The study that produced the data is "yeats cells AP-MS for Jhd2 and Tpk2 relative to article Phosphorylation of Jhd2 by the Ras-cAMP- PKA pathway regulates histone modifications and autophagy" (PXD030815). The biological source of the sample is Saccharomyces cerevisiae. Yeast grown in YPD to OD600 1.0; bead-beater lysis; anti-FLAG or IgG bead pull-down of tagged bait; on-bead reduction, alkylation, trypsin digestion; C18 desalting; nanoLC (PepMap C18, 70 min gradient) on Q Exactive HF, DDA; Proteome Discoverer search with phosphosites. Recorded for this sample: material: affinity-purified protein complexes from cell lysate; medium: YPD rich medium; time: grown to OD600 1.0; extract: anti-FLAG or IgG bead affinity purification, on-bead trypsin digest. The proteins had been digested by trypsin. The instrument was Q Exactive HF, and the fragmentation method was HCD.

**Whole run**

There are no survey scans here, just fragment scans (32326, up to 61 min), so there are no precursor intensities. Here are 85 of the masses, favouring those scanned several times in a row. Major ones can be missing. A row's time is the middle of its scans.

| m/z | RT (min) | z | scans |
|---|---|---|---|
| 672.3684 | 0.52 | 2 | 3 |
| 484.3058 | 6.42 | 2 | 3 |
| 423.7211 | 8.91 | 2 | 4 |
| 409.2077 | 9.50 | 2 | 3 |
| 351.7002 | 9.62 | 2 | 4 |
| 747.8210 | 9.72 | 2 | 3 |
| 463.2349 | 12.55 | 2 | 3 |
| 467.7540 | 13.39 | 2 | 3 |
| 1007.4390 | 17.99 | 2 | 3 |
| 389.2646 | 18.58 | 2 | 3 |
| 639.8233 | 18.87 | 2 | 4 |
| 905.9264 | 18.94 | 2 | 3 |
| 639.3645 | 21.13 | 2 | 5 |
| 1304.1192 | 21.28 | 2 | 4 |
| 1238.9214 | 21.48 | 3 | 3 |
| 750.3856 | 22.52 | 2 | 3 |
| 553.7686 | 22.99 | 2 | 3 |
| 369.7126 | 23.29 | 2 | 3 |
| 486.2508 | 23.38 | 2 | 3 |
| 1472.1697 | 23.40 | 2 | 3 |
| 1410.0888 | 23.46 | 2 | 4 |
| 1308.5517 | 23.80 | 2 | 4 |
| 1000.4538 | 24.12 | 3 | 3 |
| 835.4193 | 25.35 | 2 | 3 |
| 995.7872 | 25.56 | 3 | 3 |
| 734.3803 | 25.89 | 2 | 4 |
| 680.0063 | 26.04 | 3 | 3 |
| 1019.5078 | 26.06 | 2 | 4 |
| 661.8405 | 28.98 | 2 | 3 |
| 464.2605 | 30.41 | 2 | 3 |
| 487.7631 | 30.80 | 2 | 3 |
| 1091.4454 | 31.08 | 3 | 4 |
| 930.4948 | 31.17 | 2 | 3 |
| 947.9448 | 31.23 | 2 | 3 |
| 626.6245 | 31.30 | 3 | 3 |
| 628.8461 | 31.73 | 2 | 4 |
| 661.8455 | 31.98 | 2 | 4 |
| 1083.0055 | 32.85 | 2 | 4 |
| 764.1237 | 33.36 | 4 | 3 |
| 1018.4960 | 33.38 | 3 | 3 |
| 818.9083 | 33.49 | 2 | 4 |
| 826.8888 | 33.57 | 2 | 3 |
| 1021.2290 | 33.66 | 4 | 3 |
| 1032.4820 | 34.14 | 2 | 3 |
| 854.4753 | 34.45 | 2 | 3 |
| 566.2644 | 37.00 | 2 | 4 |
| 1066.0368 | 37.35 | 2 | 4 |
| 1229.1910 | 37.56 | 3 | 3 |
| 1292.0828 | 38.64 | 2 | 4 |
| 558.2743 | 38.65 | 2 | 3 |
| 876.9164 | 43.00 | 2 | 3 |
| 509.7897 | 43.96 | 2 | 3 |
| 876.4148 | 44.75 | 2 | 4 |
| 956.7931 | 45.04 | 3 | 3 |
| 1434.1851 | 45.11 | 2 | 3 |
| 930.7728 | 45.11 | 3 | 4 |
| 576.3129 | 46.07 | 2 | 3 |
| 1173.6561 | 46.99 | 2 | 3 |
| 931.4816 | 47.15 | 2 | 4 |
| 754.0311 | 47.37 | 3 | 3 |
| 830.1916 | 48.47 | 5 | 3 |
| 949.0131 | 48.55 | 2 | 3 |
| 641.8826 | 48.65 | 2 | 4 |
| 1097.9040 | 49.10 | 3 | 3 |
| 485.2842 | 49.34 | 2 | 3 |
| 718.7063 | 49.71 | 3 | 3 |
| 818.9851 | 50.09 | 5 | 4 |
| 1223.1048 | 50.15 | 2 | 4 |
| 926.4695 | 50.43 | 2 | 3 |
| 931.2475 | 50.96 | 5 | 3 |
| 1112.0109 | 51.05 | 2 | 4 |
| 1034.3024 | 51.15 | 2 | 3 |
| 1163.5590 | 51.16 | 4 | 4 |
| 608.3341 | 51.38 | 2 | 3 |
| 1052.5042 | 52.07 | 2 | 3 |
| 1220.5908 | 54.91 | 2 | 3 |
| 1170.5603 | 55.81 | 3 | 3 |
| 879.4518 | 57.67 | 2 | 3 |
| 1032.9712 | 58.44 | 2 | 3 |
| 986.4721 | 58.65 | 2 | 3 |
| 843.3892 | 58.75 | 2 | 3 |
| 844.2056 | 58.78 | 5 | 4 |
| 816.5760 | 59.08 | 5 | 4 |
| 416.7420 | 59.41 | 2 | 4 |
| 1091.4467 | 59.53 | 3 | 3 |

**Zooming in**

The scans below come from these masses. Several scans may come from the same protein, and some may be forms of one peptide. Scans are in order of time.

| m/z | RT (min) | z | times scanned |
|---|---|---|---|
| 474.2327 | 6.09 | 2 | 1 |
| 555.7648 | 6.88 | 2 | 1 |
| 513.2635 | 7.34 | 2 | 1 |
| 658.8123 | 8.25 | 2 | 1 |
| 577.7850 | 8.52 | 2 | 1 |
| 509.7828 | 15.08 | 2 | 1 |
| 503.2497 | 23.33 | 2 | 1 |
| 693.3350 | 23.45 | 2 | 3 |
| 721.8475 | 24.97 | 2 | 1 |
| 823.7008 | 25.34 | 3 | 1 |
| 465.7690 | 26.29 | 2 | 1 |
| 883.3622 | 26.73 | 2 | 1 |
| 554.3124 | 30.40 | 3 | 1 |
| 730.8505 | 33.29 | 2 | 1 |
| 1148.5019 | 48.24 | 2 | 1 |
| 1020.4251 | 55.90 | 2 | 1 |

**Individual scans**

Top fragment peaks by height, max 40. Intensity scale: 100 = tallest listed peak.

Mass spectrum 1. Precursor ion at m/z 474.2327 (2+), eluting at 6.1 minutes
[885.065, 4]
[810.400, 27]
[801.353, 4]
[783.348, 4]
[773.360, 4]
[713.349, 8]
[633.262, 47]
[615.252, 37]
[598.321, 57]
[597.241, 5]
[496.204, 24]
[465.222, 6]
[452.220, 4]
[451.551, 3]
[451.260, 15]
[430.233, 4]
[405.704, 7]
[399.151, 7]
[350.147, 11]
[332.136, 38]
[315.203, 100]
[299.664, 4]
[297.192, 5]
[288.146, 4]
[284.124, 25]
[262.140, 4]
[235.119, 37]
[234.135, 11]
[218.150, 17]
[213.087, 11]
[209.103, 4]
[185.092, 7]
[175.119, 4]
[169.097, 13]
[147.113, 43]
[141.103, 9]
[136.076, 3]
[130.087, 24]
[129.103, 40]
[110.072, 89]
Fragment assignments: y3 315.203, imm. H 110.072, y6 598.321, b6 633.262, y1 147.113, y1-H2O 129.103, b3-H2O 332.136, b2 235.119, b6-H2O 615.252, y8 810.400, int(DPA) 284.124, int(PDPAD) 496.204, y1-NH3 130.087, y2 218.150, int(PA) 169.097, int(PD) 213.087, b3 350.147, int(PA-CO) 141.103, y7 713.349, int(PD-CO) 185.092, y8(2+) 405.704, int(DPAD) 399.151, y3-H2O 297.192, y6(2+) 299.664, y4 430.233, a8 773.360, b8 801.353, b8-H2O 783.348
Candidate: HPDPADPAK (very high, 99%)
From: Lysine--tRNA ligase, cytoplasmic (KRS1, P15180)

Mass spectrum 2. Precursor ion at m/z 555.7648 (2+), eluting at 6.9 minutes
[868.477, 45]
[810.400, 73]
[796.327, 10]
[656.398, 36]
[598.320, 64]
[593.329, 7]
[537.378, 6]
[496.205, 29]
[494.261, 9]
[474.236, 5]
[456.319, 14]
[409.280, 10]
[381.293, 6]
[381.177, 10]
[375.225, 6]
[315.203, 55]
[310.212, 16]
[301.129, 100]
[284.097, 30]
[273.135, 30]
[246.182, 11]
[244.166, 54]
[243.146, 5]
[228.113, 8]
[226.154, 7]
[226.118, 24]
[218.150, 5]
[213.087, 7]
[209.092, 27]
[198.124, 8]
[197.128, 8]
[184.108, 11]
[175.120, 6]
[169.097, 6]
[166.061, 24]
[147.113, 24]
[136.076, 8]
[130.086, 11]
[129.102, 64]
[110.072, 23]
Relative to scan 1, the neutral mass is about 163.06 Da heavier. The peaks in common include scan 1's y1, y2, y3, y6 and y8. Moved by the same mass: scan 1's b6 to 796.327 (b7 here).
Fragment assignments: b2 301.129, y8 810.400, y1-H2O 129.102, y6 598.320, y3 315.203, a2 273.135, int(PDPAD) 496.205, y1 147.113, imm. H 110.072, y1-NH3 130.086, int(PDPA) 381.177, b7 796.327, imm. Y 136.076, int(PD) 213.087, int(PA) 169.097, y9(2+) 474.236, y2 218.150
Candidate: YHPDPADPAK (very high, 99%)
From: Lysine--tRNA ligase, cytoplasmic (KRS1, P15180)

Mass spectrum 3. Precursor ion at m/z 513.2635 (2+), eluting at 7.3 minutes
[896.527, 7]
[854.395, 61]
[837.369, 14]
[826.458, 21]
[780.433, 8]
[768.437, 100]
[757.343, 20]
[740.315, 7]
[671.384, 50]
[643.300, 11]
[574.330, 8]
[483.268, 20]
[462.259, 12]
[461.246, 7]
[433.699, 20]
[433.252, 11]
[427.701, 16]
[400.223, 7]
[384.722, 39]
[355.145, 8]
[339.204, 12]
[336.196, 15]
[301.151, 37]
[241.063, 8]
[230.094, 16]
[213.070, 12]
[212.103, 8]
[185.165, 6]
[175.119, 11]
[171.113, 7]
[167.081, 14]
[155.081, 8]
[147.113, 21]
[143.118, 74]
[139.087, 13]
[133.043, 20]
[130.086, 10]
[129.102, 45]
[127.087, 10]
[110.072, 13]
Fragment assignments: y7 768.437, y6 671.384, y7(2+) 384.722, a1 133.043, a2 230.094, y6(2+) 336.196, y1 175.119, y8(2+) 433.252, b3 355.145, y5 574.330, int(LTNA) 400.223, y4 461.246
Candidate: C(cam)PPPLTNAR (very high, 99%)
From: Lysine--tRNA ligase, cytoplasmic (KRS1, P15180)

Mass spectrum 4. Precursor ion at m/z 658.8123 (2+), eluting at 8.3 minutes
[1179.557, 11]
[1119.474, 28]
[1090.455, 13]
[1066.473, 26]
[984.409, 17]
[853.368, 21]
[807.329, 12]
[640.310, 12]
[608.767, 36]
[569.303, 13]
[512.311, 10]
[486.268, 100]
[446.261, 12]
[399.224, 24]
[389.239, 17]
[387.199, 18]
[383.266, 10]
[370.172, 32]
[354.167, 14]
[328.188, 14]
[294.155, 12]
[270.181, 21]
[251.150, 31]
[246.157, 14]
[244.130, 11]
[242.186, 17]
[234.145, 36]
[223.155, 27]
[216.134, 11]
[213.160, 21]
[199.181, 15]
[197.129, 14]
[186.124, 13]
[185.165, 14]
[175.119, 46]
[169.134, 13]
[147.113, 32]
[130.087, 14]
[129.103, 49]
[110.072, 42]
Fragment assignments: y1-H2O 129.103, imm. H 110.072, y2 234.145, y1 147.113, b2 251.150, a2 223.155, y10 1066.473, b8 853.368, b9 984.409, y1-NH3 130.087, y2-H2O 216.134, y11 1179.557
Candidate: HLDEATGEMVSK (very high, 99%)
From: Lysine--tRNA ligase, cytoplasmic (KRS1, P15180)

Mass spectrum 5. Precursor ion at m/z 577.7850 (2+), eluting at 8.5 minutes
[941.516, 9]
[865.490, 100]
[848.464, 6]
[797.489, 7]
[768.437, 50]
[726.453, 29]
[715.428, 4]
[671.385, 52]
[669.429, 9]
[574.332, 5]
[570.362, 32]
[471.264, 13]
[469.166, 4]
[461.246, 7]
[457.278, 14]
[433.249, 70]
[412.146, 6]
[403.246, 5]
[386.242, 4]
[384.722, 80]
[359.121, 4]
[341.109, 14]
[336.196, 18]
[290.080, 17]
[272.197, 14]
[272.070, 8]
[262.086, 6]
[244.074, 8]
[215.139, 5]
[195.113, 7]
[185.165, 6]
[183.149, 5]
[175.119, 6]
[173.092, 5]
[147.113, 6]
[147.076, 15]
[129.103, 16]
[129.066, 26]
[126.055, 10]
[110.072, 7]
Against scan 3, this peptide measures about 129.04 Da heavier. The peaks in common include that scan's y1, y4, y5, y6, y6(2+), y7, y7(2+) and y8(2+).
Fragment assignments: y8 865.490, y7(2+) 384.722, y8(2+) 433.249, y6 671.385, y7 768.437, y6(2+) 336.196, b2 290.080, b2-H2O 272.070, int(PP) 195.113, y4 461.246, a2 262.086, y1 175.119, y8-NH3 848.464, int(LT) 215.139, y5 574.332
Candidate: EC(cam)PPPLTNAR (very high, 99%)
From: Lysine--tRNA ligase, cytoplasmic (KRS1, P15180)

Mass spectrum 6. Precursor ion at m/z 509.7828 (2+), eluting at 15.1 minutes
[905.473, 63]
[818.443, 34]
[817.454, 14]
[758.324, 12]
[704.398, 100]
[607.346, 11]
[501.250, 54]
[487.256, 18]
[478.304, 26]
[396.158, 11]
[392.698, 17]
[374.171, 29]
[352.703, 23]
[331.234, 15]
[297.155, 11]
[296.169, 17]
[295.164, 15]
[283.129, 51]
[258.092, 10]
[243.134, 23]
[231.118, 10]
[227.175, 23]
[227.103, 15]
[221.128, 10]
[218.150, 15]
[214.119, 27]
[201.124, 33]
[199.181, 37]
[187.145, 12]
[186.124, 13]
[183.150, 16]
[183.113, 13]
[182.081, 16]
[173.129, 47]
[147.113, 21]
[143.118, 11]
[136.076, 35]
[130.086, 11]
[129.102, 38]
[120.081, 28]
Fragment assignments: y6 704.398, y8 905.473, a2 173.129, y1-H2O 129.102, y7 818.443, b2 201.124, int(PEF) 374.171, imm. F 120.081, y4 478.304, y6(2+) 352.703, y1 147.113, int(PEFL) 487.256, y2 218.150, y3 331.234, int(PE) 227.103, b2-H2O 183.113, y5 607.346, y1-NH3 130.086, b3-H2O 297.155
Candidate: ISNPEFLAK (very high, 99%)
From: Lysine--tRNA ligase, cytoplasmic (KRS1, P15180)

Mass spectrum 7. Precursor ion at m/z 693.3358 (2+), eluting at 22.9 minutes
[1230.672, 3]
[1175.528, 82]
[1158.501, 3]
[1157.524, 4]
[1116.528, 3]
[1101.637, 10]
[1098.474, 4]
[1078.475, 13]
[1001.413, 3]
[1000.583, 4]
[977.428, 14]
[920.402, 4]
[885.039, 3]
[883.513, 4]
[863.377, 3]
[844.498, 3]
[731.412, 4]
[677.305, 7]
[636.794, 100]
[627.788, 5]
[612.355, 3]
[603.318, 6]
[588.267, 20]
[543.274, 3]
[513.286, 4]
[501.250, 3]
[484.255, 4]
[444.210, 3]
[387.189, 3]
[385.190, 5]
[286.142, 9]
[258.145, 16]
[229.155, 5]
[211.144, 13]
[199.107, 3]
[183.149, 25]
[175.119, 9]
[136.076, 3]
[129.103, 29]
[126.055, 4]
Fragment assignments: y12(2+) 636.794, y11 1175.528, a2 183.149, y11(2+) 588.267, y9 977.428, y10 1078.475, b2 211.144, int(GID) 286.142, y1 175.119, y6 677.305, y12-H2O(2+) 627.788, y8 920.402, y11-H2O 1157.524, y7 863.377, y11-NH3 1158.501, int(PT) 199.107
Candidate: LPPTGGWGC(cam)GIDR (very high, 99%)
From: Lysine--tRNA ligase, cytoplasmic (KRS1, P15180)

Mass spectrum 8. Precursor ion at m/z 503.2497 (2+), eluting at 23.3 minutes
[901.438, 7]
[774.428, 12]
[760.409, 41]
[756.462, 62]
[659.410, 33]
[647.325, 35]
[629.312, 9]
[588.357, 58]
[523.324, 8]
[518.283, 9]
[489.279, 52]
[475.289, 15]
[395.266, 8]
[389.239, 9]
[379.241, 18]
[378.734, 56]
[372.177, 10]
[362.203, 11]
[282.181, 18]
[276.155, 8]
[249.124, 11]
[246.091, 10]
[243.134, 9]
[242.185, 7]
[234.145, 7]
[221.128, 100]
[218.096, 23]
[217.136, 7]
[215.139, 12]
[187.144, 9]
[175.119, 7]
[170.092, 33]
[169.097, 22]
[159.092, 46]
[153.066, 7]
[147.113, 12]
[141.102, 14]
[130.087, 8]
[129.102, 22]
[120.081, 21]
Fragment assignments: y6 760.409, y5 647.325, a2 218.096, y1-H2O 129.102, y1 147.113, b2 246.091, y5-H2O 629.312, y4 518.283, y3 389.239, y2 276.155, y1-NH3 130.087
Candidate: NMIEELEK (very high, 99%)
From: Lysine--tRNA ligase, cytoplasmic (KRS1, P15180)

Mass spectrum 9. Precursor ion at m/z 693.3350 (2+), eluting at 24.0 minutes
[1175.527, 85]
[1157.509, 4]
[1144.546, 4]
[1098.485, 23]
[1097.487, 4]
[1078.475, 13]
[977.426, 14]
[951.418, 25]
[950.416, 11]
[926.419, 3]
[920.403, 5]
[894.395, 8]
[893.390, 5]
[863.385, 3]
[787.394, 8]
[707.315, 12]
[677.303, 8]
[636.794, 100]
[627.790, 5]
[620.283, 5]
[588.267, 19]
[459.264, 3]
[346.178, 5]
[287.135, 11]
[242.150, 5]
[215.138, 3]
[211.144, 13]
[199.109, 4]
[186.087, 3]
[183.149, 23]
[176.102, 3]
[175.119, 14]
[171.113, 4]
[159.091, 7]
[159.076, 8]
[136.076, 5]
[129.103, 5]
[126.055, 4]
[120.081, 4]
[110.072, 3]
Same precursor as scan 7. Shared peaks include scan 7's y6, y7, y8, y9, y10, y11, y11(2+) and y12(2+).
Fragment assignments: y12(2+) 636.794, y11 1175.527, a2 183.149, y11(2+) 588.267, y9 977.426, y1 175.119, y10 1078.475, b2 211.144, y6 677.303, int(TG) 159.076, imm. W 159.091, y12-H2O(2+) 627.790, y8 920.403, y5 620.283, int(GI) 171.113, int(PT) 199.109, y11-H2O 1157.509, y7 863.385, b9 926.419
Candidate: LPPTGGWGC(cam)GIDR (very high, 99%)
From: Lysine--tRNA ligase, cytoplasmic (KRS1, P15180)

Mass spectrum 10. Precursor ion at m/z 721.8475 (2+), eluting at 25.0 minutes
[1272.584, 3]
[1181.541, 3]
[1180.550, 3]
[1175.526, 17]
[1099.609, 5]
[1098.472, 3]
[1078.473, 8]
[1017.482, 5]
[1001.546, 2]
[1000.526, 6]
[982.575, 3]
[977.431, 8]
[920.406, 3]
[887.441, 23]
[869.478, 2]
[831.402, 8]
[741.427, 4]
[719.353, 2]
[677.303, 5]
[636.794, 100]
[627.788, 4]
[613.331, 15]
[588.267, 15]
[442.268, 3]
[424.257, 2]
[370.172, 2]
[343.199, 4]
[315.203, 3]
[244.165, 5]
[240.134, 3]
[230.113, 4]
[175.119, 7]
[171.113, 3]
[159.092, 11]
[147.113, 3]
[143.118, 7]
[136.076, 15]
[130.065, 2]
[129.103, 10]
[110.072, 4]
Compared with scan 7, this peptide measures about 57.02 Da heavier. Recurring here: scan 7's y1, y6, y8, y9, y10, y11, y11(2+) and y12(2+).
Fragment assignments: y12(2+) 636.794, y11 1175.526, y11(2+) 588.267, imm. W 159.092, y9 977.431, y10 1078.473, a2 143.118, y1 175.119, y6 677.303, y12-H2O(2+) 627.788, y12 1272.584, b2 171.113, y8 920.406
Candidate: GLPPTGGWGC(cam)GIDR (very high, 99%)
From: Lysine--tRNA ligase, cytoplasmic (KRS1, P15180)

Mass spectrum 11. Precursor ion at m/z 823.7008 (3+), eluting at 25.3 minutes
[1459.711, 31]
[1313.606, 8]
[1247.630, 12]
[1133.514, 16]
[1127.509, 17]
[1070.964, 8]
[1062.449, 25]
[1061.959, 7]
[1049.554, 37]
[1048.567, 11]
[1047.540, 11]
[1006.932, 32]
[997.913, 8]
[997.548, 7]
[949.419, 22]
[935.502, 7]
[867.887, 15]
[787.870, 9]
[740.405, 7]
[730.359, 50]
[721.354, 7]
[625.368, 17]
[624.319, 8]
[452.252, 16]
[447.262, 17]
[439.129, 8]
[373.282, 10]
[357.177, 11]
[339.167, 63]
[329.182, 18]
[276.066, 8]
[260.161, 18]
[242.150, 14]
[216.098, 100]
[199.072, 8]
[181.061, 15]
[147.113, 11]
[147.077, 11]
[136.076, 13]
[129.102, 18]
Fragment assignments: b2 216.098, y12(2+) 730.359, y16(2+) 1006.932, y12 1459.711, y17-NH3(2+) 1062.449, y15(2+) 949.419, b3 329.182, y1-H2O 129.102, y5 625.368, y18(2+) 1127.509, y14(2+) 867.887, int(QL) 242.150, imm. Y 136.076, y10 1247.630, int(LQD) 357.177, y1 147.113, y3 373.282, y13(2+) 787.870, int(DYC(cam)) 439.129, y17(2+) 1070.964, b2-NH3 199.072, int(C(cam)D) 276.066, y10(2+) 624.319, y12-H2O(2+) 721.354, y17-H2O(2+) 1061.959
Candidate: SQLQDYC(cam)DPDSYEKDHDLLK (very high, 99%)
From: Lysine--tRNA ligase, cytoplasmic (KRS1, P15180)

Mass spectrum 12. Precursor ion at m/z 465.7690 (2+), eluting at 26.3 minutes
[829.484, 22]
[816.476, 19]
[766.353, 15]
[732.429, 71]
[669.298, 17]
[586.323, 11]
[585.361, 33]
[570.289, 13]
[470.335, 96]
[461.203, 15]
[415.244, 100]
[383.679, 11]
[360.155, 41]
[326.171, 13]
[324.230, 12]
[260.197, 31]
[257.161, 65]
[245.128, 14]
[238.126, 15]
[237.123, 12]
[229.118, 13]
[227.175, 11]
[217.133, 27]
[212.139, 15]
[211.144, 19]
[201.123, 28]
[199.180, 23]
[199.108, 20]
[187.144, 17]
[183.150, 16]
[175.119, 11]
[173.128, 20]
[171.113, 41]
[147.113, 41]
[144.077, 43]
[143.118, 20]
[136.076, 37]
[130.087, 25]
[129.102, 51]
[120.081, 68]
Fragment assignments: y7(2+) 415.244, y4 470.335, y6 732.429, imm. F 120.081, y1-H2O 129.102, a2 171.113, y1 147.113, int(PFD) 360.155, y5 585.361, y2 260.197, int(PF-CO) 217.133, y1-NH3 130.087, int(IL-CO) 199.180, y7 829.484, b2 199.108, int(PI) 211.144, int(PI-CO) 183.150, b4 461.203, int(PF) 245.128, int(DPI) 326.171, int(PFDPI) 570.289, int(PIL) 324.230, int(IL) 227.175
Candidate: TPFDPILK (very high, 99%)
From: N-terminal acetyltransferase A complex subunit NAT1 (NAT1, P12945)

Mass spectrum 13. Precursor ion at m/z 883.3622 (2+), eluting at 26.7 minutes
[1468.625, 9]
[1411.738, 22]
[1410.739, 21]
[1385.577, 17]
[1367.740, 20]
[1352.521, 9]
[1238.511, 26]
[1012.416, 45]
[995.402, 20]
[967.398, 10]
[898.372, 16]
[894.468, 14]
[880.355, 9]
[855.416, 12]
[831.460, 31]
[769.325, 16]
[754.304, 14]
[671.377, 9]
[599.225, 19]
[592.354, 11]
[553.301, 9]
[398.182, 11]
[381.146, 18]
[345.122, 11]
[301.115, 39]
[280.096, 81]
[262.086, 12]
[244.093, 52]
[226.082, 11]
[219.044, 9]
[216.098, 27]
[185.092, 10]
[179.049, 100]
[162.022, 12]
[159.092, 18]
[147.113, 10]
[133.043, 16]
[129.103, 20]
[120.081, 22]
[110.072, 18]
Fragment assignments: y1 179.049, y2 280.096, b2 244.093, b9 1012.416, b3 301.115, a2 216.098, b11 1238.511, imm. F 120.081, y3 381.146, imm. H 110.072, b12 1385.577, b8 898.372, imm. C(cam) 133.043, y6 754.304, y2-H2O 262.086, b2-H2O 226.082, b13-H2O 1468.625, y11 1352.521, b8-H2O 880.355
Candidate: NEGIDMTHNPEFTTC(cam) (very high, 99%)
From: Lysine--tRNA ligase, cytoplasmic (KRS1, P15180)

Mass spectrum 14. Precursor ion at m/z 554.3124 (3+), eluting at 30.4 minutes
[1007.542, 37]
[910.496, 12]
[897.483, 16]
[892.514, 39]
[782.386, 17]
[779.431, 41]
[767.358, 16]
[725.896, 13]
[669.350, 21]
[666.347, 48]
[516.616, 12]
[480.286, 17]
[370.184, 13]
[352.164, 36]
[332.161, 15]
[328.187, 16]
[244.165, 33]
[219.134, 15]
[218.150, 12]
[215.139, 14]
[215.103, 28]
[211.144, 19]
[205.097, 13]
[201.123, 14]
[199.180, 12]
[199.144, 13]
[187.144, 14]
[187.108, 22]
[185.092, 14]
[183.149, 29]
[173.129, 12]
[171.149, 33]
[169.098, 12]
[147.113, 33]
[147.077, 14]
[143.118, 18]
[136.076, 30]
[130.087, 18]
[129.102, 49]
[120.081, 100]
Fragment assignments: imm. F 120.081, y1-H2O 129.102, y1 147.113, a2 183.149, y11(2+) 669.350, b2 211.144, y1-NH3 130.087, y12(2+) 725.896, y13(3+) 516.616, b8-H2O 910.496
Candidate: IPLTFLQDKEELSK (low, 50%)
From: N-terminal acetyltransferase A complex subunit NAT1 (NAT1, P12945), if the peptide is right

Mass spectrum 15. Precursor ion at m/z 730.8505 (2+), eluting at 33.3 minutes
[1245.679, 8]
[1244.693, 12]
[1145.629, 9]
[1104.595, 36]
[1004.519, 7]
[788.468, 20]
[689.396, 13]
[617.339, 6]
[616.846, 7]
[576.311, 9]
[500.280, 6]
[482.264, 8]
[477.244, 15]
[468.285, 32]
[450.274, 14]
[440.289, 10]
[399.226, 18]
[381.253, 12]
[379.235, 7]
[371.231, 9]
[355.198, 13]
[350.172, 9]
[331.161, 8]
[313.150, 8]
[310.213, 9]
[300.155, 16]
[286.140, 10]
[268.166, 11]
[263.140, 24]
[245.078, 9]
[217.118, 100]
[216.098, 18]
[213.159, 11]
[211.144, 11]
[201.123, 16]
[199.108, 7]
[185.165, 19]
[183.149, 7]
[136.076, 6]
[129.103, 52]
Fragment assignments: y2 217.118, a2 185.165, b4 399.226, int(GEL) 300.155, b2 213.159, int(VGE) 286.140, a4 371.231, y3-H2O 313.150, y3 331.161, y2-H2O 199.108
Candidate: LVGELEDTC(cam)INPT (high, 85%)
From: Lysine--tRNA ligase, cytoplasmic (KRS1, P15180)

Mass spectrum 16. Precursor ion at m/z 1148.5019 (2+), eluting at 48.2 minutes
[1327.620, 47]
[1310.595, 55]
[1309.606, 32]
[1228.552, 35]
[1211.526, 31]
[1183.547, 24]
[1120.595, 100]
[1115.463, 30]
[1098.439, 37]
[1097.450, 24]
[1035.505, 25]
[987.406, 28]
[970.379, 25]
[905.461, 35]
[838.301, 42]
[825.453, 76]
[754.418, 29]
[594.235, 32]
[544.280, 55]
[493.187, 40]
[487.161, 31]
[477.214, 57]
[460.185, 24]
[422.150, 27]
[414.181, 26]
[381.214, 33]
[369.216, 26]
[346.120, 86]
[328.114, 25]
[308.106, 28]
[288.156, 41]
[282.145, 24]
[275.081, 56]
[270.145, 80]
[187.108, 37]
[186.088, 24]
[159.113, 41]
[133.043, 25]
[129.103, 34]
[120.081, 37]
Fragment assignments: int(C(cam)NA) 346.120, y4 477.214, b12-NH3 1310.595, b12 1327.620, int(FC(cam)NA) 493.187, b10-NH3 1098.439, imm. F 120.081, b11 1228.552, y11 1309.606, b11-NH3 1211.526, b10 1115.463, b9 987.406, int(FC(cam)N) 422.150, b9-NH3 970.379, imm. C(cam) 133.043, y4-NH3 460.185, b10-H2O 1097.450
Candidate: QKDQGDDEAQLVDETFC(cam)NAL (high, 90%)
From: Lysine--tRNA ligase, cytoplasmic (KRS1, P15180)

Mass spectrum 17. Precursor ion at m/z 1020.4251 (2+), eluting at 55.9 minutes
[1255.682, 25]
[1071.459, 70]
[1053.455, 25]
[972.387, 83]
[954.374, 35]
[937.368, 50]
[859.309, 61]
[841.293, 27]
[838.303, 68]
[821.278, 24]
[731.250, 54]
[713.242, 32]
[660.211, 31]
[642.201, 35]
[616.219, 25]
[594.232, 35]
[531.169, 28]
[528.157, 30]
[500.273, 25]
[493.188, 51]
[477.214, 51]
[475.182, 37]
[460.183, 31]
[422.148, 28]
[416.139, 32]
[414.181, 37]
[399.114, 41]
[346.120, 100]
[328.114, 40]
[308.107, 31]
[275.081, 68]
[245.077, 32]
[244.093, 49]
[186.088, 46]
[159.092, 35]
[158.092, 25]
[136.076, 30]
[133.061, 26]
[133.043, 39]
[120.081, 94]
Against scan 16, the neutral mass is about 256.15 Da lighter. Recurring here: that scan's y4. Moved by the same mass: scan 16's b9 to 731.250 (b7 here), b10 to 859.309 (b8 here), b11 to 972.387 (b9 here), b12 to 1071.459 (b10 here).
Fragment assignments: int(C(cam)NA) 346.120, imm. F 120.081, b9 972.387, b10 1071.459, int(C(cam)N) 275.081, b8 859.309, b7 731.250, y4 477.214, int(FC(cam)NA) 493.188, b2 244.093, int(QG) 186.088, b4-NH3 399.114, imm. C(cam) 133.043, b6-H2O 642.201, b9-H2O 954.374, b4 416.139, b7-H2O 713.242, int(DE) 245.077, int(FC(cam)) 308.107, y4-NH3 460.183, b6 660.211, b5 531.169, int(FC(cam)N) 422.148, b8-H2O 841.293, int(QG-CO) 158.092, b10-H2O 1053.455
Candidate: DQGDDEAQLVDETFC(cam)NAL (very high, 99%)
From: Lysine--tRNA ligase, cytoplasmic (KRS1, P15180)

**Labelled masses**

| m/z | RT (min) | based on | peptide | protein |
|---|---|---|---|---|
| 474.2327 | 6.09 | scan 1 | HPDPADPAK | KRS1 |
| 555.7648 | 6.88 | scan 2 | YHPDPADPAK | KRS1 |
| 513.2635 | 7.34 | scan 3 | C(cam)PPPLTNAR | KRS1 |
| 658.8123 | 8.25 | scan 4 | HLDEATGEMVSK | KRS1 |
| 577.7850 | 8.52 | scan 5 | EC(cam)PPPLTNAR | KRS1 |
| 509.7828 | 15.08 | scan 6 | ISNPEFLAK | KRS1 |
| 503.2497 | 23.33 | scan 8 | NMIEELEK | KRS1 |
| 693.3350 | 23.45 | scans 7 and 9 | LPPTGGWGC(cam)GIDR | KRS1 |
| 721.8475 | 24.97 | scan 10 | GLPPTGGWGC(cam)GIDR | KRS1 |
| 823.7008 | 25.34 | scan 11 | SQLQDYC(cam)DPDSYEKDHDLLK | KRS1 |
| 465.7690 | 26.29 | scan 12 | TPFDPILK | NAT1 |
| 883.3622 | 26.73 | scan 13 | NEGIDMTHNPEFTTC(cam) | KRS1 |
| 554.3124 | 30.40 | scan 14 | IPLTFLQDKEELSK (uncertain) | NAT1, if the peptide is right |
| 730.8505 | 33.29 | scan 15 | LVGELEDTC(cam)INPT | KRS1 |
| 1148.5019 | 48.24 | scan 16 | QKDQGDDEAQLVDETFC(cam)NAL | KRS1 |
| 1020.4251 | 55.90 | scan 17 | DQGDDEAQLVDETFC(cam)NAL | KRS1 |

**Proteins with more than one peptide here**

- Scans 1, 2, 3, 4, 5, 6, 7, 8, 9, 10, 11, 13, 15, 16 and 17: 14 peptides of Lysine--tRNA ligase, cytoplasmic (KRS1, P15180). These scans cover residues 18-29, 101-109, 156-175, 327-341, 376-385, 399-406, 437-446, 451-463, 521-540 and 543-556 of its 591 residues.